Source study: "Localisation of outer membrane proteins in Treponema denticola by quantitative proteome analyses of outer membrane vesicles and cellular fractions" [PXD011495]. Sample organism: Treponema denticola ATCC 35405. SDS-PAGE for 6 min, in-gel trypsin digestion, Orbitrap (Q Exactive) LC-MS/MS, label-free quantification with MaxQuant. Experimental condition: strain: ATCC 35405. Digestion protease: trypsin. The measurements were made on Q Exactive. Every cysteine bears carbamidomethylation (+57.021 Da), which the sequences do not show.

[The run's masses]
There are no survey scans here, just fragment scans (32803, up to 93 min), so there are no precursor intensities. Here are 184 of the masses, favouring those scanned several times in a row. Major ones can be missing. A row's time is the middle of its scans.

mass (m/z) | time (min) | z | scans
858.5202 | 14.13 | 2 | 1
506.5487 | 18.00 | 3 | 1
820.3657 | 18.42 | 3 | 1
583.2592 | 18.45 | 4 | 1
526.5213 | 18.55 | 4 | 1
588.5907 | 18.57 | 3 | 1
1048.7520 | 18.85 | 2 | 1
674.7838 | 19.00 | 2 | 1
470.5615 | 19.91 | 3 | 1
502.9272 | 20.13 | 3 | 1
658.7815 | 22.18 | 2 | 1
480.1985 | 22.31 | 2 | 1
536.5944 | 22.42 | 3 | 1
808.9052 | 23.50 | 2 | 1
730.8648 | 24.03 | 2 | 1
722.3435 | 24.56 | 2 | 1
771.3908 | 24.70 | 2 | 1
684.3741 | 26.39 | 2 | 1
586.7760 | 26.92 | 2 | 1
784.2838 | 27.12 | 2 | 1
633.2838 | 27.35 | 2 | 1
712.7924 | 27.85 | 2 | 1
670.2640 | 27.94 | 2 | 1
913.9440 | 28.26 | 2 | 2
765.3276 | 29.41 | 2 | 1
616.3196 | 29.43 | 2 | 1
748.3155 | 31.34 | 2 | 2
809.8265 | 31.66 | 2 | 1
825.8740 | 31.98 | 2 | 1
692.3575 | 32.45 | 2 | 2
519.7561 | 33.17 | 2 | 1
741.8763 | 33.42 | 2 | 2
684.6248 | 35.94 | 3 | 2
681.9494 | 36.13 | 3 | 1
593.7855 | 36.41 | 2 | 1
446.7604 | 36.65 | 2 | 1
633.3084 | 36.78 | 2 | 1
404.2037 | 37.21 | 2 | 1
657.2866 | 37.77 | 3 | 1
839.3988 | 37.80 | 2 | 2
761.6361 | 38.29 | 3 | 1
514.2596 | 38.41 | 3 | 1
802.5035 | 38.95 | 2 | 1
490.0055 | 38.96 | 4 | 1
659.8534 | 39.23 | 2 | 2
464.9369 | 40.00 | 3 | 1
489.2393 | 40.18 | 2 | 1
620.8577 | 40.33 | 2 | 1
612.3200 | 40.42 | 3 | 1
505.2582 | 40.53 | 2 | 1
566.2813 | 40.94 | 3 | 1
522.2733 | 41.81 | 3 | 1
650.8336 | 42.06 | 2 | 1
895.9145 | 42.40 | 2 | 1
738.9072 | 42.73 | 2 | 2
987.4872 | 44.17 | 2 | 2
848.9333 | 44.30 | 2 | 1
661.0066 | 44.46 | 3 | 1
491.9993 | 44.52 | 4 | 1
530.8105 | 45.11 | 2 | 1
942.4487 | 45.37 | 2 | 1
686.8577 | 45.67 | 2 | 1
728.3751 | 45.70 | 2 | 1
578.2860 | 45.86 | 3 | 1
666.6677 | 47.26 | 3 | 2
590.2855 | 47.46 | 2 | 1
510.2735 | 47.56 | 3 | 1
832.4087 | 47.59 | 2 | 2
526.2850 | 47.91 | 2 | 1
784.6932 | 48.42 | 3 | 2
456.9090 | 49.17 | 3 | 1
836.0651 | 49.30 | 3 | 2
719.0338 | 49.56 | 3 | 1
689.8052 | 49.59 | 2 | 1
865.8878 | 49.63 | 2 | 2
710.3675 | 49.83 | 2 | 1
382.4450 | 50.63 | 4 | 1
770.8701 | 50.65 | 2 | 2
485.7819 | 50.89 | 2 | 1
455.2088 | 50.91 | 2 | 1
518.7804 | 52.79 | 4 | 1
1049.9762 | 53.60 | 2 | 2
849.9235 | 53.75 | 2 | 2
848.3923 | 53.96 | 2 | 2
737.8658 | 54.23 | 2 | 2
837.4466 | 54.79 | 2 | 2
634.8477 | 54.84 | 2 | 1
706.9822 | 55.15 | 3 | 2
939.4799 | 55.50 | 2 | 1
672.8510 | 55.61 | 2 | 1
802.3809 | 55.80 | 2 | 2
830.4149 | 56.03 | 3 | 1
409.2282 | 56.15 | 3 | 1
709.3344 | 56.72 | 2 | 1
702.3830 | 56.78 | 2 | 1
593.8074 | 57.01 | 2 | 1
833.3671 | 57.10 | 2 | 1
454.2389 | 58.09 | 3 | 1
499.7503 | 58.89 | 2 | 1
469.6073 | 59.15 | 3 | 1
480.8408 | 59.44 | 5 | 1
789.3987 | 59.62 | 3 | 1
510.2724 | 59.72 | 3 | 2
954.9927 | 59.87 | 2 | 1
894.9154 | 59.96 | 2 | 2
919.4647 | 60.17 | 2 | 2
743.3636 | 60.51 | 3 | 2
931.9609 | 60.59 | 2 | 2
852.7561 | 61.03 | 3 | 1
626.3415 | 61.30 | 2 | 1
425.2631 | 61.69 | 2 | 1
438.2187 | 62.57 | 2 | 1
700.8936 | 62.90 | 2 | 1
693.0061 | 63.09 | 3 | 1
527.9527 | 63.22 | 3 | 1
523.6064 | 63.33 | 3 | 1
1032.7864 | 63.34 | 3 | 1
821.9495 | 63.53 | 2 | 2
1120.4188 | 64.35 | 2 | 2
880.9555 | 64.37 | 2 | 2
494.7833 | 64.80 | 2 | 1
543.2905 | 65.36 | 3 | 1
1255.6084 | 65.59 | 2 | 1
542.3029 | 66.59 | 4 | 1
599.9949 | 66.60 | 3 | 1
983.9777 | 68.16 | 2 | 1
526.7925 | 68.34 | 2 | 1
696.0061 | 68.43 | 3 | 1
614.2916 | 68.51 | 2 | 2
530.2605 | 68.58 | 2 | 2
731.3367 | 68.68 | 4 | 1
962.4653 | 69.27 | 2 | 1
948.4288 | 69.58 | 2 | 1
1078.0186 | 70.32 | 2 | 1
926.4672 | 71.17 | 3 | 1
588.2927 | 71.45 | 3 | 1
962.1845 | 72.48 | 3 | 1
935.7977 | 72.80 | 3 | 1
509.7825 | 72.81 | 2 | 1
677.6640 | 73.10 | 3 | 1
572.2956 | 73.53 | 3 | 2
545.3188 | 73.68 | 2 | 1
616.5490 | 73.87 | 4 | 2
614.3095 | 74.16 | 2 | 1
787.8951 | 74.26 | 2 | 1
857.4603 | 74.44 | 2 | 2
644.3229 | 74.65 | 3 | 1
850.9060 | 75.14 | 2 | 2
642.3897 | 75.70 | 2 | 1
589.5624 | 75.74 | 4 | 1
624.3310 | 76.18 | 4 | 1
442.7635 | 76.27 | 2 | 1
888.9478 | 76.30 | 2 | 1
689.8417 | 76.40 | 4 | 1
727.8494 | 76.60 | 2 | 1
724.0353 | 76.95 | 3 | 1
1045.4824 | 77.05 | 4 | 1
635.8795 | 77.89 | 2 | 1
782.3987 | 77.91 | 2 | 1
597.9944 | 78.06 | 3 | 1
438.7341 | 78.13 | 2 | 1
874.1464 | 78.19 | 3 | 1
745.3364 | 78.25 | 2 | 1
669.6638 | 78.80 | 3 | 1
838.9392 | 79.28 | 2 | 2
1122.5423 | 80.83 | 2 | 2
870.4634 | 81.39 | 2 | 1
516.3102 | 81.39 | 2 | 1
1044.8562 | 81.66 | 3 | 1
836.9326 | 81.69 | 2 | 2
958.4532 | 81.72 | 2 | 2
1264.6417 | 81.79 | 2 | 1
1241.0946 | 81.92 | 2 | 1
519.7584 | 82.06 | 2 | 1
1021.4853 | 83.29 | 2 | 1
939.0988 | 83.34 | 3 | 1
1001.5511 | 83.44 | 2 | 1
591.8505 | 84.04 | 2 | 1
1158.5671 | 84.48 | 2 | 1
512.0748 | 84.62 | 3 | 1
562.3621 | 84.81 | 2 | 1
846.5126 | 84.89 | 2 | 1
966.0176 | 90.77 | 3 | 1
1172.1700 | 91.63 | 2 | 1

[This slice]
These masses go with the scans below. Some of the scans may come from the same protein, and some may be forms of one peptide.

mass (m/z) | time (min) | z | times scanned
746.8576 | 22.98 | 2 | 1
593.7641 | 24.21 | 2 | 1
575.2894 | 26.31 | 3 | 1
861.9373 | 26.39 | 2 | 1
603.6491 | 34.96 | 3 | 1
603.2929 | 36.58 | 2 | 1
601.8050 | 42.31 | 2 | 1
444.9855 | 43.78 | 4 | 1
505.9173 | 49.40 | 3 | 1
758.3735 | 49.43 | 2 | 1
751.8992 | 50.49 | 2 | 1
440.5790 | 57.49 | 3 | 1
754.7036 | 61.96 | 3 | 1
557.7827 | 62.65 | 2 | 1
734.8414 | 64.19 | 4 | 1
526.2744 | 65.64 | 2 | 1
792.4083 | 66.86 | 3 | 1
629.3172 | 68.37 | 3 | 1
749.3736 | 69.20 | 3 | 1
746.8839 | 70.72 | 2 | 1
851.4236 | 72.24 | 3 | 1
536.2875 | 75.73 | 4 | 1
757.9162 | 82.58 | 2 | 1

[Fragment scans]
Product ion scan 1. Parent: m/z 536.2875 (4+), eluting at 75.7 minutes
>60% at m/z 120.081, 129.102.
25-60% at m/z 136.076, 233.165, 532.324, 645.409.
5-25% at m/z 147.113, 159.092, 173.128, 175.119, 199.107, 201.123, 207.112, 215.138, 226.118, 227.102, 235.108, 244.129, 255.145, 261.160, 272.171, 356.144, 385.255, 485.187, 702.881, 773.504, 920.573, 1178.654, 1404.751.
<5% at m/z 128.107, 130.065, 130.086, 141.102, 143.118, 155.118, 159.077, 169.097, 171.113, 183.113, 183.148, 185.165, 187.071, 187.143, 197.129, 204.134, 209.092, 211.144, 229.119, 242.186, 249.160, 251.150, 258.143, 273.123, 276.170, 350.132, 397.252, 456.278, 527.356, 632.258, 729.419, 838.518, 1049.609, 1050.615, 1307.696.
Candidates:
  FIYADKPEEEFKIFLPR [99%]
Source protein: Protease II (ptrB, Q73KS7)
Peak annotations: imm. F (120.081), imm. Y (136.076), a2 (233.165), y4 (532.324), y5 (645.409), YA-CO internal (207.112), y11 2+ (702.881), y1 (175.119), y2-NH3 (255.145), y6 (773.504), y2 (272.171), PE internal (227.102), PE-CO internal (199.107), DK internal (244.129), b2 (261.160), PEE internal (356.144), y11 (1404.751), PEEE internal (485.187), y7 (920.573), y3 (385.255), y9 (1178.654), YA internal (235.108), FK internal (276.170), AD-CO internal (159.077), LP internal (211.144), PE-H2O internal (209.092), LP-CO internal (183.148), y8 isotope (1050.615), y8 (1049.609), KI internal (242.186), y10 (1307.696), PEEEF internal (632.258), YAD internal (350.132), AD internal (187.071)

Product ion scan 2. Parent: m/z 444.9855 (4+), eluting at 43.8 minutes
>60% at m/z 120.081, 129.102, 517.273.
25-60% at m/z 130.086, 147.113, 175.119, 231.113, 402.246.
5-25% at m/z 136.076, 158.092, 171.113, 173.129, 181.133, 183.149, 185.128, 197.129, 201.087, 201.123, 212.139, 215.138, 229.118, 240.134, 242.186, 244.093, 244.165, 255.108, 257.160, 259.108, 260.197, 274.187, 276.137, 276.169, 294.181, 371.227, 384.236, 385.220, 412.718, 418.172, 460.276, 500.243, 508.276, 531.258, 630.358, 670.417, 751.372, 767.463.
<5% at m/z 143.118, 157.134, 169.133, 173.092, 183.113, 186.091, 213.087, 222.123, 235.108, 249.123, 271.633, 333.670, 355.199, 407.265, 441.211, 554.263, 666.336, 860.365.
Candidates:
  M[+15.9949]KQSDFEKPPIAEIK [90%]
Source protein: Protease II (ptrB, Q73KS7)
Peak annotations: y1-H2O (129.102), imm. F (120.081), y1 (147.113), y1-NH3 (130.086), y2 (260.197), y4 (460.276), y7 (767.463), y7 2+ (384.236), b2-CH4SO (212.139), y6 (670.417), y3-H2O (371.227), PPIAE internal (508.276), b2-NH3 (259.108), b2 (276.137), y2-H2O (242.186), b9 2+ (554.263), EKP internal (355.199)

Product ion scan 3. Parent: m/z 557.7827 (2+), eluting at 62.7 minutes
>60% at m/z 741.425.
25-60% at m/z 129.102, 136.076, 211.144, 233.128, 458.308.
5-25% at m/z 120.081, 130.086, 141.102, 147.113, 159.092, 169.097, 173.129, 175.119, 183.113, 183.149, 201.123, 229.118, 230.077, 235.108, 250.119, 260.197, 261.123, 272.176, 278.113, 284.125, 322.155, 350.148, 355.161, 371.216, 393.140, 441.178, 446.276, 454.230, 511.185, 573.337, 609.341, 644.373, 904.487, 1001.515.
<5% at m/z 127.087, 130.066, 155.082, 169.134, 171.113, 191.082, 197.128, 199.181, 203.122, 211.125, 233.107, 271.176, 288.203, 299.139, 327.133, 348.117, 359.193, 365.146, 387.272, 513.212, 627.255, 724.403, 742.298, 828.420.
Candidates:
  IDNYYWLK [85%]
  other [15%]
Source protein: Protease II (ptrB, Q73KS7)
Peak annotations: imm. Y (136.076), y1-H2O (129.102), y1 (147.113), imm. W (159.092), a2 (201.123), y3 (446.276), y2 (260.197), y1-NH3 (130.086), b2 (229.118), y4 (609.341)

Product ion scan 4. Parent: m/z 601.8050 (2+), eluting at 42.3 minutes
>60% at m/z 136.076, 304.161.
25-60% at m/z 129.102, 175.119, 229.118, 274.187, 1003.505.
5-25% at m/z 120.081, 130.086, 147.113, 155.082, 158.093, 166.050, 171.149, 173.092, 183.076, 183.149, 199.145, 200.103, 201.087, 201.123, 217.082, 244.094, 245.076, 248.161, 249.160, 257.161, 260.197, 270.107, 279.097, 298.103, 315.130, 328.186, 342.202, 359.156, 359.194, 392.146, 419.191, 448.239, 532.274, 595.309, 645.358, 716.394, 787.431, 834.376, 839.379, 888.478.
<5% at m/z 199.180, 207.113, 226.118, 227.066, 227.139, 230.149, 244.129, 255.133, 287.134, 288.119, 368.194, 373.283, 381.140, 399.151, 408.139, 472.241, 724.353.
Candidates:
  AQDTAALIDER [99%]
Source protein: Methyl-accepting chemotaxis protein (TDE_2783, Q73IZ4)
Peak annotations: y2 (304.161), y1 (175.119), y9 (1003.505), b2-NH3 (183.076), y6 (716.394), b2 (200.103), y8 (888.478), LID internal (342.202), y7 (787.431), y1-NH3 (158.093), y5 (645.358), y4 (532.274), b3 (315.130), DTA-H2O internal (270.107), y3 (419.191), DTAA internal (359.156), b3-NH3 (298.103), TAA-H2O internal (226.118), DTA internal (288.119), b4-NH3 (399.151), TAA internal (244.129), a3 (287.134)
Another precursor seems to contribute: EAYDEFAETK [z=2] - y1 (147.113), b2 (201.087), y2 (248.161), y4 (448.239), y5 (595.309), y6 (724.353), y7 (839.379)

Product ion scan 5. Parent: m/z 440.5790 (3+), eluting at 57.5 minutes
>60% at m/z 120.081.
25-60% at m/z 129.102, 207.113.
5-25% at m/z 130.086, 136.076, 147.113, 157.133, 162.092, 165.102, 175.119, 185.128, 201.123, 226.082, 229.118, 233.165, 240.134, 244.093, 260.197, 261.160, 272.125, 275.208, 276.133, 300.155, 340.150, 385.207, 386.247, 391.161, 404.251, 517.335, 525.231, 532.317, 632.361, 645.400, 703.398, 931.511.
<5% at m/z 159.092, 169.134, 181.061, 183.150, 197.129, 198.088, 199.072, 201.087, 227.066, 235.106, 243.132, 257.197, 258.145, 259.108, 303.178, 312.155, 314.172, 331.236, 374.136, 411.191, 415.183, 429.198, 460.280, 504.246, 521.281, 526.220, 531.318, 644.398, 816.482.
Candidates:
  LFQDIADIEKK [99%]
Source protein: Methyl-accepting chemotaxis protein (TDE_2783, Q73IZ4)
Peak annotations: imm. F (120.081), y1-H2O (129.102), a2 (233.165), DI-CO internal (201.123), y1 (147.113), y2 (275.208), EK-H2O internal (240.134), y6 (703.398), y1-NH3 (130.086), QD internal (244.093), DI internal (229.118), y5 (632.361), DIA internal (300.155), FQD internal (391.161), IA-CO internal (157.133), y4 (517.335), y3 (404.251), FQ internal (276.133), b2 (261.160), IA internal (185.128), y8 (931.511), DIAD internal (415.183), b4 (504.246), EK internal (258.145), y7 (816.482), y2-H2O (257.197), y9-H2O 2+ (521.281), IE internal (243.132), ADIE internal (429.198)

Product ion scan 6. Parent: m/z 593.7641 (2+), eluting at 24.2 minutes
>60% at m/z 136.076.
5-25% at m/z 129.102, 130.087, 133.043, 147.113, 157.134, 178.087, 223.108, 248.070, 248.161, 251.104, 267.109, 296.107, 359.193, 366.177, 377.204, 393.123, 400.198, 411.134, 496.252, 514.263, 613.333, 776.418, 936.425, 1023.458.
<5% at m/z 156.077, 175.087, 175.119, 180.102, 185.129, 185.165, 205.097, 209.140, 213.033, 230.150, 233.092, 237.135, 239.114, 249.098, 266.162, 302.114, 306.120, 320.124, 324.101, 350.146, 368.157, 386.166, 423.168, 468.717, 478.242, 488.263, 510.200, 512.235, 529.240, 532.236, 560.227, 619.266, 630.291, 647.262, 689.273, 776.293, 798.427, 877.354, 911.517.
Candidates:
  YSCYVHETK [99%]
Source protein: Protease II (ptrB, Q73KS7)
Peak annotations: imm. Y (136.076), y4 (514.263), HE internal (267.109), a2 (223.108), imm. C(cam) (133.043), y1-H2O (129.102), y2 (248.161), y1 (147.113), y3-H2O (359.193), y1-NH3 (130.087), b3-H2O (393.123), y5 (613.333), CY-CO internal (296.107), y8 (1023.458), b3 (411.134), SC internal (248.070), y7 (936.425), VHE internal (366.177), y4-H2O (496.252), YVH internal (400.198), b2 (251.104), y3 (377.204), VH internal (237.135), HET internal (368.157), HE-H2O internal (249.098), CY internal (324.101), YVHE internal (529.240), HE-CO internal (239.114), CYVH internal (560.227), CYV internal (423.168), y7 2+ (468.717), y2-H2O (230.150), b2-H2O (233.092), y8 2+ (512.235), SCYV internal (510.200), HET-H2O internal (350.146), VH-CO internal (209.140)

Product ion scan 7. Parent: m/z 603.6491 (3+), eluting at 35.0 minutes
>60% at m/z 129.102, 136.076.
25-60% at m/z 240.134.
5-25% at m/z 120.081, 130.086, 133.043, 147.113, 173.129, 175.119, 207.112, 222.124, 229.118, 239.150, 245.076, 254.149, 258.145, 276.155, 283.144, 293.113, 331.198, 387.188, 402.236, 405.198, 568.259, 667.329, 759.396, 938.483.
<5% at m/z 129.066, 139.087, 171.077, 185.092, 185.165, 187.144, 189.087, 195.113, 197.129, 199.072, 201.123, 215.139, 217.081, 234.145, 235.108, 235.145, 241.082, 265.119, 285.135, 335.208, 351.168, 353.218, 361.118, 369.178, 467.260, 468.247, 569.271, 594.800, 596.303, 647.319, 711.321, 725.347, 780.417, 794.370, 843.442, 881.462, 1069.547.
Candidates:
  QKLDEEKGTLVYEEK [99%]
Source protein: Protease II (ptrB, Q73KS7)
Peak annotations: y1-H2O (129.102), imm. Y (136.076), b2-NH3 (240.134), y2-H2O (258.145), b2-H2O 2+ (120.081), y1 (147.113), y1-NH3 (130.086), y2 (276.155), y4 (568.259), b2-H2O (239.150), y3-H2O (387.188), y8 (938.483), y5 (667.329), YE internal (293.113), y3 (405.198), DE internal (245.076), LD internal (229.118), TL internal (215.139), LD-CO internal (201.123), b4-NH3 (468.247), DE-CO internal (217.081), b4-H2O (467.260), y6 (780.417), b3-NH3 (353.218), YE-CO internal (265.119), b6-H2O (725.347), TL-CO internal (187.144), b5-H2O (596.303), y7 (881.462), TL-H2O internal (197.129)

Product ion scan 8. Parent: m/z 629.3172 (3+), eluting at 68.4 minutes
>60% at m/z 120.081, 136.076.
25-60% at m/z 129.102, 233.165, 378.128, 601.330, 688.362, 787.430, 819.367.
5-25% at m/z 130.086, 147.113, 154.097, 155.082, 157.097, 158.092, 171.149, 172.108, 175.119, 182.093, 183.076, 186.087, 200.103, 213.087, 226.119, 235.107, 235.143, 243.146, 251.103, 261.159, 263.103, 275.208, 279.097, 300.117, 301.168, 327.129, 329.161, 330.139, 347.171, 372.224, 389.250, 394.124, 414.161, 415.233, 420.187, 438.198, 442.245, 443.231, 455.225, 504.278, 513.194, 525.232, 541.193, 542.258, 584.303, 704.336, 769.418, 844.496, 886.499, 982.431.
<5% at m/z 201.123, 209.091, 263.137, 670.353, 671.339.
Candidates:
  QAFIFDDYVVSPDNKK [99%]
Source protein: Protease II (ptrB, Q73KS7)
Peak annotations: imm. F (120.081), imm. Y (136.076), y5 (601.330), y6 (688.362), y7 (787.430), b7-H2O (819.367), y1-H2O (129.102), FI-CO internal (233.165), FDD internal (378.128), PDNK internal (455.225), y3 (389.250), b3 (347.171), b3-H2O (329.161), a2 (172.108), PDN internal (327.129), b2-H2O (182.093), NK internal (243.146), b4-H2O (442.245), y8 (886.499), FD internal (263.103), FI internal (261.159), b2 (200.103), DDY internal (394.124), b8-H2O (982.431), y5-NH3 (584.303), FD-CO internal (235.107), y1 (147.113), PD internal (213.087), DY-CO internal (251.103), DY internal (279.097), YV-CO internal (235.143), b4-NH3 (443.231), y4 (504.278), y2 (275.208), SPDN internal (414.161), y3-NH3 (372.224), b6-H2O (704.336), y5 2+ (301.168), y1-NH3 (130.086), SPD internal (300.117), b2-NH3 (183.076), FDDY internal (541.193), y7-H2O (769.418), YV internal (263.137), y6-H2O (670.353), y6-NH3 (671.339)

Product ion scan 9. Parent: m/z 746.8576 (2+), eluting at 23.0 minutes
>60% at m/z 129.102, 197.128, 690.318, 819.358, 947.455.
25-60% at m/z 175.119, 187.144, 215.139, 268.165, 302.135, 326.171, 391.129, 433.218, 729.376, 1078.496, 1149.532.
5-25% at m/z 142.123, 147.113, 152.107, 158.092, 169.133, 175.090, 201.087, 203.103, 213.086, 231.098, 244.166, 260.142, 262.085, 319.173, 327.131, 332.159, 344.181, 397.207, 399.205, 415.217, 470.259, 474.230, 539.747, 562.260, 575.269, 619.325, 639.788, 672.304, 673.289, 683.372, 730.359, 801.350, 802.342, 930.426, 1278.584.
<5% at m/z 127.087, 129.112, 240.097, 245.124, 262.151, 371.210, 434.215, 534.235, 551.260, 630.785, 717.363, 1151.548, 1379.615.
Candidates:
  LTEAMKEQENGSR [99%]
Source protein: Methyl-accepting chemotaxis protein (TDE_2783, Q73IZ4)
Peak annotations: y7 (819.358), y8 (947.455), y6 (690.318), b2-H2O (197.128), y9 (1078.496), TEA internal (302.135), b3-H2O (326.171), y10 (1149.532), b2 (215.139), y1 (175.119), a2 (187.144), y4 (433.218), y8 2+ (474.230), y11 (1278.584), y5 (562.260), TE internal (231.098), b4 (415.217), EA internal (201.087), b3 (344.181), y1-NH3 (158.092), y7-H2O (801.350), y8-NH3 (930.426), MK internal (260.142), TE-CO internal (203.103), y9 2+ (539.747), y3 (319.173), b4-H2O (397.207), y6-H2O (672.304), y10 2+ (575.269), y6-NH3 (673.289), TE-H2O internal (213.086), y11 2+ (639.788), y2-NH3 (245.124), imm. R (129.112), y2 (262.151), y11-H2O 2+ (630.785), y12 (1379.615)

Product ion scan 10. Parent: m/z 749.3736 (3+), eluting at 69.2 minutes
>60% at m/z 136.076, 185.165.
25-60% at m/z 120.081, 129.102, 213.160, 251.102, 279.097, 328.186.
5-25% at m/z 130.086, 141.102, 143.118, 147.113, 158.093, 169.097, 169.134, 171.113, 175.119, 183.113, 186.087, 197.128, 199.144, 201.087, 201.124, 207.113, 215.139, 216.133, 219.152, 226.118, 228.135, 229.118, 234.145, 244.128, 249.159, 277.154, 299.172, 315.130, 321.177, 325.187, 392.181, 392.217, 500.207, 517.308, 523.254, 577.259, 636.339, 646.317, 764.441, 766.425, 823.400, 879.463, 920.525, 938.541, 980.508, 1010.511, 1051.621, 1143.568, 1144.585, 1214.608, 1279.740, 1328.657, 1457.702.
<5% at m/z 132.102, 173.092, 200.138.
Candidates:
  VIDYLNAENAYTDKIMASSK [99%]
Source protein: Protease II (ptrB, Q73KS7)
Peak annotations: a2 (185.165), imm. Y (136.076), y1-H2O (129.102), DY-CO internal (251.102), DY internal (279.097), b3 (328.186), b2 (213.160), y1 (147.113), NA internal (186.087), y5 (523.254), y3 (321.177), y9 (980.508), NAE internal (315.130), NA-CO internal (158.093), y10 (1143.568), ID internal (229.118), y1-NH3 (130.086), LN internal (228.135), IDY internal (392.181), y2 (234.145), ID-CO internal (201.124), y6 (636.339), y7 (764.441), y12 (1328.657), y8 (879.463), YL-CO internal (249.159), y4 (392.217), AE internal (201.087), y11 (1214.608), LNA internal (299.172), DK internal (244.128), YL internal (277.154), y13 (1457.702), y2-H2O (216.133), AE-CO internal (173.092), LN-CO internal (200.138)

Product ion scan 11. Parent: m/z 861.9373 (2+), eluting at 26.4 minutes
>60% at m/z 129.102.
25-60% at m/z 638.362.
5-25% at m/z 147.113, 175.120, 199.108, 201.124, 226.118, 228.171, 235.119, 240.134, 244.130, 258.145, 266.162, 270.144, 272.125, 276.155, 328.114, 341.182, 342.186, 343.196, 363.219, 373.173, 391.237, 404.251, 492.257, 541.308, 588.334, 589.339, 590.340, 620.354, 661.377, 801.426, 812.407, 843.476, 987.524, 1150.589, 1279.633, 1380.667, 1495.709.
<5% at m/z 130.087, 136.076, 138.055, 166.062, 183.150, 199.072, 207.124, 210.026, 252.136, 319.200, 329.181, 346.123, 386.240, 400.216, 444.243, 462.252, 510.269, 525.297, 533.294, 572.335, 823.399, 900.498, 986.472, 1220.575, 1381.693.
Candidates:
  VKDTEYSVYPHKEK [99%]
Source protein: Protease II (ptrB, Q73KS7)
Peak annotations: y1-H2O (129.102), y5 (638.362), y12 (1495.709), y3 (404.251), y8 (987.524), y4 (541.308), y6 (801.426), y9 (1150.589), y2-H2O (258.145), b3 (343.196), y2 (276.155), b2 (228.171), y1 (147.113), y11 (1380.667), PHKE internal (492.257), DTE-H2O internal (328.114), y13 2+ (812.407), y10 (1279.633), y5-H2O (620.354), DTE internal (346.123), y7 (900.498), y1-NH3 (130.087), imm. Y (136.076), b4 (444.243), y3-H2O (386.240)

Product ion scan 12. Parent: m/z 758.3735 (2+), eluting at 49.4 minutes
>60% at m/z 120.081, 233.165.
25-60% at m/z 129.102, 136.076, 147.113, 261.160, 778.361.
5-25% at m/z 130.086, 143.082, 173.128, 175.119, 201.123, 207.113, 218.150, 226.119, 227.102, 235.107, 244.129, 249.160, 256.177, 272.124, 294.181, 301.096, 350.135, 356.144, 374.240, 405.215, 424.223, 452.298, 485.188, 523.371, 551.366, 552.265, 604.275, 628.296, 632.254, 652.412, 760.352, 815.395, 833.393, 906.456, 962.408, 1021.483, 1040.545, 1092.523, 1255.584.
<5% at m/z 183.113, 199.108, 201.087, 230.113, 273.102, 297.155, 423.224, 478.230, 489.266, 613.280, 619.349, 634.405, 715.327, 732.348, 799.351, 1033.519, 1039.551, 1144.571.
Against scan 1, this peptide measures about 626.39 Da lighter. The peaks in common include that scan's b2. Shifted by that mass: scan 1's y6 to 147.113 (y1 here), y7 to 294.181 (y2 here), y8 to 423.224 (y3 here), y9 to 552.265 (y4 here), y11 to 778.361 (y6 here).
Candidates:
  FIYADKPEEEFK [99%]
Source protein: Protease II (ptrB, Q73KS7)
Peak annotations: a2 (233.165), imm. F (120.081), y6 (778.361), y1-H2O (129.102), imm. Y (136.076), b2 (261.160), y1 (147.113), PEEE internal (485.188), y2 (294.181), y1-NH3 (130.086), y10 (1255.584), y7 (906.456), DK internal (244.129), PEE internal (356.144), PE internal (227.102), YA-CO internal (207.113), y8 (1021.483), y9 (1092.523), YAD internal (350.135), y4 (552.265), PEEEF internal (632.254), y10 2+ (628.296), b3 (424.223), YA internal (235.107), y6-H2O (760.352), y3-H2O (405.215), PE-CO internal (199.108), y3 (423.224), YADK internal (478.230)

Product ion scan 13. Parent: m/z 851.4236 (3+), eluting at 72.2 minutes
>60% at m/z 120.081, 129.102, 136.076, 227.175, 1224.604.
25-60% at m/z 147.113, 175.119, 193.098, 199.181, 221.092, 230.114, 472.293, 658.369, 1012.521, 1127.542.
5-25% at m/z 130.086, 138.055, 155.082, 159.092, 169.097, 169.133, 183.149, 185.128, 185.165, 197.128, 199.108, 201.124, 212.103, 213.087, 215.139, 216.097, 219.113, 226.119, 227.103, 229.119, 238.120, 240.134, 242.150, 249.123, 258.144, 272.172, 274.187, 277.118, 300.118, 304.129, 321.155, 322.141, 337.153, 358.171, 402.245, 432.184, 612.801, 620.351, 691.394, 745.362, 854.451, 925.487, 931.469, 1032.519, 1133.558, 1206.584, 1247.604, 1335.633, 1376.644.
Candidates: unassigned

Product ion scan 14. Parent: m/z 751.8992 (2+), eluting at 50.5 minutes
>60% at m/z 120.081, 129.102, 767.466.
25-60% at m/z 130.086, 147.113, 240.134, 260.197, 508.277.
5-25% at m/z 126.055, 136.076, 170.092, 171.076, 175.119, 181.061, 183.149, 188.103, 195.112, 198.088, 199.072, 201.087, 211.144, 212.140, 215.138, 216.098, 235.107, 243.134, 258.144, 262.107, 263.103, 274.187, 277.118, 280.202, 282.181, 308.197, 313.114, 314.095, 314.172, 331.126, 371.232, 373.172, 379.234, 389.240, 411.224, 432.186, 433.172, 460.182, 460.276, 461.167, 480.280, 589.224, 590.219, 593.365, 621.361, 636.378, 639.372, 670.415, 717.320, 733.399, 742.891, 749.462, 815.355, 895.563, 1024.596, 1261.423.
Candidates:
  QSDFEKPPIAEIK via the M+1 peak [99%]
Source protein: Protease II (ptrB, Q73KS7)
Peak annotations: imm. F (120.081), y7 (767.466), y1-H2O (129.102), PPIAE internal (508.277), y1 (147.113), y1-NH3 (130.086), y2 (260.197), EK-H2O internal (240.134), PPIA internal (379.234), PPIAEI internal (621.361), b3-H2O (313.114), PPI internal (308.197), y4 (460.276), b2-H2O (198.088), DF-CO internal (235.107), b5-H2O (589.224), y6 (670.415), EI-CO internal (215.138), FE internal (277.118), y8 (895.563), b2 (216.098), b3 (331.126), b4-NH3 (461.167), b4-H2O (460.182), b3-NH3 (314.095), PIAE internal (411.224), y7-H2O (749.462), y3-H2O (371.232), a2 (188.103), EI internal (243.134), b6-H2O (717.320), b2-NH3 (199.072), DF internal (263.103), PI-CO internal (183.149), PI internal (211.144), y3 (389.240), EK internal (258.144), PP internal (195.112), AE internal (201.087), IAE internal (314.172), PIA internal (282.181), y9 (1024.596), precursor-NH3 2+ (742.891), b7-NH3 (815.355)

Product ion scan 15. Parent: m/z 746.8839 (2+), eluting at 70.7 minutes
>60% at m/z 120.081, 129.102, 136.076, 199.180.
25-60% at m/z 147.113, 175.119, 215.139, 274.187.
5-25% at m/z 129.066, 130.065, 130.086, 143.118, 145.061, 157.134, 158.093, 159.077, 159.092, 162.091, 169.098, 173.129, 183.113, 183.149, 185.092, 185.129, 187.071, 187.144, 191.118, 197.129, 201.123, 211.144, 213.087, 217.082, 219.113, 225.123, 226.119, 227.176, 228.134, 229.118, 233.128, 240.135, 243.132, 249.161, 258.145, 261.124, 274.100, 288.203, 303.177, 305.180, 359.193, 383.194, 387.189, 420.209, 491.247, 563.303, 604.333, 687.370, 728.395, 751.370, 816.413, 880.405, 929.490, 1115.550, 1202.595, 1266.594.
Candidates:
  ILSGEIEM[+15.9949]LADSAK [99%]
Source protein: Methyl-accepting chemotaxis protein (TDE_2783, Q73IZ4)
Peak annotations: y1-H2O (129.102), a2 (199.180), y1 (147.113), y2-NH3 (201.123), b2 (227.176), y1-NH3 (130.086), y12-CH4SO (1202.595), y8-CH4SO (816.413), y5 (491.247), y3 (305.180), y8 (880.405), y4 (420.209), y6 (604.333), y12 (1266.594), LSGE internal (387.189), y7-CH4SO (687.370), y9-CH4SO (929.490), LSG-H2O internal (240.135), LSG internal (258.145), y7 (751.370)

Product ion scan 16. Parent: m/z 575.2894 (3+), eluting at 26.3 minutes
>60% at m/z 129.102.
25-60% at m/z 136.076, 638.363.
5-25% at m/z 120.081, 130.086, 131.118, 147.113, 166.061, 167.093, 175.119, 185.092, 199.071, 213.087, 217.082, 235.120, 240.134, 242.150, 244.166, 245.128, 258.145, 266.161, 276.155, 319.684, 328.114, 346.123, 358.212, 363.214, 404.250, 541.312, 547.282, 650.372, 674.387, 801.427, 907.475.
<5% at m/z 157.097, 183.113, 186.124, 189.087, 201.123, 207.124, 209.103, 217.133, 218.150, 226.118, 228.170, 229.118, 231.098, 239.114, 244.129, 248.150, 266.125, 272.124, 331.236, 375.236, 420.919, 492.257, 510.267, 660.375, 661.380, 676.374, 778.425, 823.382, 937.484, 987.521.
Candidates:
  VKDTEYSVYPHKEK via the M+1 peak [90%]
Source protein: Protease II (ptrB, Q73KS7)
Peak annotations: y1-H2O (129.102), imm. Y (136.076), y5 (638.363), y1 (147.113), y1-NH3 (130.086), y3 (404.250), y4 (541.312), DTE-H2O internal (328.114), y6 (801.427), PHK internal (363.214), y2-H2O (258.145), y2 (276.155), y5 2+ (319.684), DTE internal (346.123), PHKE internal (492.257), y8 (987.521), b7 (823.382), b2 (228.170)

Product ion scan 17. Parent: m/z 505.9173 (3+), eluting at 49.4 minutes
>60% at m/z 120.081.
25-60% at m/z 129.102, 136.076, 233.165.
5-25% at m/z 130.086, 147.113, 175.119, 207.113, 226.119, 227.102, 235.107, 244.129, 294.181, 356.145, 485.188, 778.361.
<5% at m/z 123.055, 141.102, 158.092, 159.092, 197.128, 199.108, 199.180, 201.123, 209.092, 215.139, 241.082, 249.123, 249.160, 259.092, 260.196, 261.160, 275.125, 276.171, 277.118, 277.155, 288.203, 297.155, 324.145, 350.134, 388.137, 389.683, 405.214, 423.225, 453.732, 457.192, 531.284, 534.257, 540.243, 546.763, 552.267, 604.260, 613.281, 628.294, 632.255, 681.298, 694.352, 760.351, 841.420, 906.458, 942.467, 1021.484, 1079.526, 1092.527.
The same neutral mass as scan 12, at another charge and at about the same time. Recurring here: that scan's y2, y3, y4, y6, y7, y8, y9 and y10 2+.
Candidates:
  FIYADKPEEEFK [99%]
Source protein: Protease II (ptrB, Q73KS7)
Peak annotations: imm. F (120.081), y1-H2O (129.102), imm. Y (136.076), a2 (233.165), y6 (778.361), YA-CO internal (207.113), y1 (147.113), PEEE internal (485.188), y1-NH3 (130.086), y2 (294.181), PEE internal (356.145), PE internal (227.102), DK internal (244.129), YA internal (235.107), y4 (552.267), PE-H2O internal (209.092), b2 (261.160), PE-CO internal (199.108), y3-H2O (405.214), PEEEF internal (632.255), y7 (906.458), YAD internal (350.134), y8 (1021.484), EE internal (259.092), y6-H2O (760.351), y3 (423.225), y4-H2O (534.257), y2-NH3 (277.155), y2-H2O (276.171), EF internal (277.118), y7 2+ (453.732), y9 (1092.527), y6 2+ (389.683), EE-H2O internal (241.082), y9 2+ (546.763), y10 2+ (628.294), EF-CO internal (249.123), EEE internal (388.137)

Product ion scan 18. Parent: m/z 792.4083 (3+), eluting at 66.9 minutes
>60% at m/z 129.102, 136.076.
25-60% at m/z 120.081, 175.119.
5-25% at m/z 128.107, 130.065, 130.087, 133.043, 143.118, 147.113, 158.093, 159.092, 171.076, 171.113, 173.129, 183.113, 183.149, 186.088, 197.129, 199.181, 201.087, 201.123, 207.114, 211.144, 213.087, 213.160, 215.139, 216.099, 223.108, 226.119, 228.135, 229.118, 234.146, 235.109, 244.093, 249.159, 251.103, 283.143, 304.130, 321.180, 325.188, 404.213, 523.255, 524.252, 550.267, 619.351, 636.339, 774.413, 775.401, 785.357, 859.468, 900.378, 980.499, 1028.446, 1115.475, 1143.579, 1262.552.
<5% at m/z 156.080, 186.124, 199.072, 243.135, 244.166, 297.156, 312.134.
Candidates:
  KVIDYLNAENAYTDKIMASSK via the M+1 peak [85%]
  other [15%]
Source protein: Protease II (ptrB, Q73KS7)
Peak annotations: imm. Y (136.076), y1-H2O (129.102), y1 (147.113), y1-NH3 (130.087), y5 (523.255), y2 (234.146), y9 (980.499), y3 (321.180), y10 (1143.579), y6 (636.339), b2-NH3 (211.144), b5 (619.351)

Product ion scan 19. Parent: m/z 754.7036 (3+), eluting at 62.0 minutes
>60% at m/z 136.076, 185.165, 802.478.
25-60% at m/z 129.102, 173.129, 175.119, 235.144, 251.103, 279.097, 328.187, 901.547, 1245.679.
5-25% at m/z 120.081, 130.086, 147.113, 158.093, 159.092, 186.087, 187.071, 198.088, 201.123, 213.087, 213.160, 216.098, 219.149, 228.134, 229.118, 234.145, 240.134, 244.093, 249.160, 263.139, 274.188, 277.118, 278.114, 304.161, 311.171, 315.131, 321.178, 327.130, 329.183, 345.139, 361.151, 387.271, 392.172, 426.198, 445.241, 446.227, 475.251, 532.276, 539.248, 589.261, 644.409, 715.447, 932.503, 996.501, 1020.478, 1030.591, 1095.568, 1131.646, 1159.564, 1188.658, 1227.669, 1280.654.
Compared with scan 10, the neutral mass is about 15.99 Da heavier. The peaks in common include scan 10's b2, b3, y1, y2 and y3. Shifted by that mass: that scan's y5 to 539.248, y9 to 996.501, y10 to 1159.564.
Candidates:
  VIDYLNAENAYTDKIM[+15.9949]ASSK [90%]
Source protein: Protease II (ptrB, Q73KS7)
Peak annotations: imm. Y (136.076), a2 (185.165), y1-H2O (129.102), b3 (328.187), b2 (213.160), y2 (234.145), y1 (147.113), NAE internal (315.131), y5-CH4SO (475.251), y5 (539.248), y9-CH4SO (932.503), y10-CH4SO (1095.568), y3 (321.178), y1-NH3 (130.086), y9 (996.501), y10 (1159.564), y12-CH4SO (1280.654)

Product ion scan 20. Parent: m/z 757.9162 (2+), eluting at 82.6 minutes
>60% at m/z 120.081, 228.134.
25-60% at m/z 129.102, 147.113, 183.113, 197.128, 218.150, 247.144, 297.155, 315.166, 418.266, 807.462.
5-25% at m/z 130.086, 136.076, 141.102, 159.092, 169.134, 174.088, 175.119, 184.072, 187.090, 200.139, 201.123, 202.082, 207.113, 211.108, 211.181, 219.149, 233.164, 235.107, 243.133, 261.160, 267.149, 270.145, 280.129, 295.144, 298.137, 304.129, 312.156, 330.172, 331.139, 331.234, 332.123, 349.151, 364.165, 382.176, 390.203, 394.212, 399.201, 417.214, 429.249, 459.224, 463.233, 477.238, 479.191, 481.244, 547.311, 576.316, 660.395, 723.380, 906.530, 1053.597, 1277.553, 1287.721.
Candidates:
  INSFFVFLESLAK [99%]
Source protein: Methyl-accepting chemotaxis protein (TDE_2783, Q73IZ4)
Peak annotations: imm. F (120.081), b2 (228.134), y7 (807.462), b3-H2O (297.155), y4 (418.266), y2 (218.150), b3 (315.166), FV internal (247.144), y1 (147.113), y1-H2O (129.102), SFF internal (382.176), b2-NH3 (211.108), a2 (200.139), y6 (660.395), NSF internal (349.151), y9 (1053.597), y8 (906.530), NS internal (202.082), FFV internal (394.212), FL internal (261.160), SF internal (235.107), SF-CO internal (207.113), y5 (547.311), y3 (331.234), FL-CO internal (233.164), FV-CO internal (219.149), y1-NH3 (130.086), FF internal (295.144), FLE internal (390.203), SFF-H2O internal (364.165), LE internal (243.133), NSF-H2O internal (331.139), FF-CO internal (267.149), y2-NH3 (201.123), b3-NH3 (298.137), SFFV internal (481.244), FLES internal (477.238), NS-CO internal (174.088), NS-H2O internal (184.072)

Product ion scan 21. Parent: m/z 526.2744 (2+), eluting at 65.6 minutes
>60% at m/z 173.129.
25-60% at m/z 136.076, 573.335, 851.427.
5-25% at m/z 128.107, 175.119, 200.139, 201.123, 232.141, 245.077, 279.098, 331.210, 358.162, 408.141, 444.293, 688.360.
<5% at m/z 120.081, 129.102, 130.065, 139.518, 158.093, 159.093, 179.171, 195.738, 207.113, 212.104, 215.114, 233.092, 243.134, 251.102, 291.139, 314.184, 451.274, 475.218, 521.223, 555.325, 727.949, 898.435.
Candidates:
  SIYDEIVGR [99%]
Source protein: Protease II (ptrB, Q73KS7)
Peak annotations: a2 (173.129), y7 (851.427), imm. Y (136.076), y5 (573.335), y6 (688.360), YDE internal (408.141), y4 (444.293), y1 (175.119), y3 (331.210), YD internal (279.098), b2 (201.123), DE internal (245.077), y2 (232.141), DEI internal (358.162), y1-NH3 (158.093), y3-NH3 (314.184), y2-NH3 (215.114), y5-H2O (555.325), YD-CO internal (251.102), IYDE internal (521.223), EI internal (243.134)

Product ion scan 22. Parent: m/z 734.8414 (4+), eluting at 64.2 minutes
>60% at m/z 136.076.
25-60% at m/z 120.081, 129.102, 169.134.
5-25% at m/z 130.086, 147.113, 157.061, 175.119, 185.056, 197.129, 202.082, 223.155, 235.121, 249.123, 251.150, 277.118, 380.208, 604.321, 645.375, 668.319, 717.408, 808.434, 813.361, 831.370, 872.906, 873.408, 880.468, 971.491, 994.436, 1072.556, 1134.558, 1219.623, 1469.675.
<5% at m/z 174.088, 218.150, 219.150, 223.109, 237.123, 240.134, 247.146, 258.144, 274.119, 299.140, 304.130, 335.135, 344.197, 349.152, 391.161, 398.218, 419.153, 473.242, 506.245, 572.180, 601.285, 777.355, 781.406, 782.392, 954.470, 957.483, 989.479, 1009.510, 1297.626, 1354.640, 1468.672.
Candidates:
  IKEDDETYPVFEN[+0.9840]GYYYYNRVEK via the M+1 peak [65%]
  IKEDDETYPVFENGYYYYNRVEK via the M+2 peak [25%]
The extra dalton could be deamidation or an isotope peak.
Source protein: Protease II (ptrB, Q73KS7)
Peak annotations under the best match: imm. Y (136.076), imm. F (120.081), PV-CO internal (169.134), y1-H2O (129.102), y7 (971.491), PV internal (197.129), y8 (1134.558), y6 (808.434), b4-NH3 2+ (235.121), y1 (147.113), FE internal (277.118), y13 2+ (873.408), FE-CO internal (249.123), b8 (994.436), b7 (831.370), y1-NH3 (130.086), b7-H2O (813.361), y5 (645.375), y11 (1469.675), y2-H2O (258.144), y10 (1354.640), PVF internal (344.197), VF-CO internal (219.150), VF internal (247.146), y7-NH3 (954.470), PVFE internal (473.242), b5 (601.285), y9 (1297.626)

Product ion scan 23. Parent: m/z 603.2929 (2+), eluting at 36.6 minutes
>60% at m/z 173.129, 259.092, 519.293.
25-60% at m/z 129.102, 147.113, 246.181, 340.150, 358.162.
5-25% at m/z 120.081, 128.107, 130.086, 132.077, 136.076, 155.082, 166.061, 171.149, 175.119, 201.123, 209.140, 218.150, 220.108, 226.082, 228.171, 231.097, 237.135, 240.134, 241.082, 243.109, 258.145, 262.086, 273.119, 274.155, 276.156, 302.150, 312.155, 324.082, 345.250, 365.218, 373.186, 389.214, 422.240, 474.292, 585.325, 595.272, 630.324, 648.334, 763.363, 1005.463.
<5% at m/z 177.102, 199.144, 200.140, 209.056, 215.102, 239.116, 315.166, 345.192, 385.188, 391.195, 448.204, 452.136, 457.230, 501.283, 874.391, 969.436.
Candidates:
  SINQDEPGFAK [99%]
Source protein: Methyl-accepting chemotaxis protein (TDE_2783, Q73IZ4)
Peak annotations: a2 (173.129), y5 (519.293), y1-H2O (129.102), y1 (147.113), y1-NH3 (130.086), b2 (201.123), y2 (218.150), PGF internal (302.150), y6-H2O (630.324), imm. F (120.081), PGFA internal (373.186), y7 (763.363), y6 (648.334), y4 (422.240), y9 (1005.463), y3 (365.218), y8-NH3 (874.391), y2-H2O (200.140), b3 (315.166)

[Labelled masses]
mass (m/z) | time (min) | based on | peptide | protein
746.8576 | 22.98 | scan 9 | LTEAMKEQENGSR | Methyl-accepting chemotaxis protein (Q73IZ4)
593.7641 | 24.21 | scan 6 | YSCYVHETK | ptrB
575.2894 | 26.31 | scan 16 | VKDTEYSVYPHKEK via the M+1 peak | ptrB
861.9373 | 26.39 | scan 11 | VKDTEYSVYPHKEK | ptrB
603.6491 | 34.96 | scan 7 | QKLDEEKGTLVYEEK | ptrB
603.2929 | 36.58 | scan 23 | SINQDEPGFAK | Methyl-accepting chemotaxis protein (Q73IZ4)
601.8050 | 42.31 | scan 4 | AQDTAALIDER | Methyl-accepting chemotaxis protein (Q73IZ4)
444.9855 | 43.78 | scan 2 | M[+15.9949]KQSDFEKPPIAEIK | ptrB
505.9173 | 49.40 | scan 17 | FIYADKPEEEFK | ptrB
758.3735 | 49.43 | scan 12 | FIYADKPEEEFK | ptrB
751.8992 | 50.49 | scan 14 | QSDFEKPPIAEIK via the M+1 peak | ptrB
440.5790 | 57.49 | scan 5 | LFQDIADIEKK | Methyl-accepting chemotaxis protein (Q73IZ4)
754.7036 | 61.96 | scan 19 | VIDYLNAENAYTDKIM[+15.9949]ASSK | ptrB
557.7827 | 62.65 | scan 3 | IDNYYWLK | ptrB
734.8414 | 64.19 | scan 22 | IKEDDETYPVFEN[+0.9840]GYYYYNRVEK via the M+1 peak (uncertain) | ptrB
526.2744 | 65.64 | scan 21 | SIYDEIVGR | ptrB
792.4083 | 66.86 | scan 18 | KVIDYLNAENAYTDKIMASSK via the M+1 peak | ptrB
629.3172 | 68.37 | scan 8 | QAFIFDDYVVSPDNKK | ptrB
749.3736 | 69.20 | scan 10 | VIDYLNAENAYTDKIMASSK | ptrB
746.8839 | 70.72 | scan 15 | ILSGEIEM[+15.9949]LADSAK | Methyl-accepting chemotaxis protein (Q73IZ4)
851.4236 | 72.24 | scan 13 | unknown | -
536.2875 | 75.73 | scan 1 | FIYADKPEEEFKIFLPR | ptrB
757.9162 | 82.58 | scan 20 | INSFFVFLESLAK | Methyl-accepting chemotaxis protein (Q73IZ4)

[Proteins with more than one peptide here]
- Scans 1, 2, 3, 6, 7, 8, 10, 11, 12, 14, 16, 17, 18, 19, 21 and 22: 13 peptides of Protease II (ptrB, Q73KS7). These scans cover residues 1-15, 27-34, 40-60, 65-96, 128-143, 206-220, 224-232 and 251-281 of its 685 residues.
- Scans 4, 5, 9, 15, 20 and 23: 6 peptides of Methyl-accepting chemotaxis protein (TDE_2783, Q73IZ4). These scans cover residues 58-81, 235-256, 569-582 and 605-617 of its 705 residues.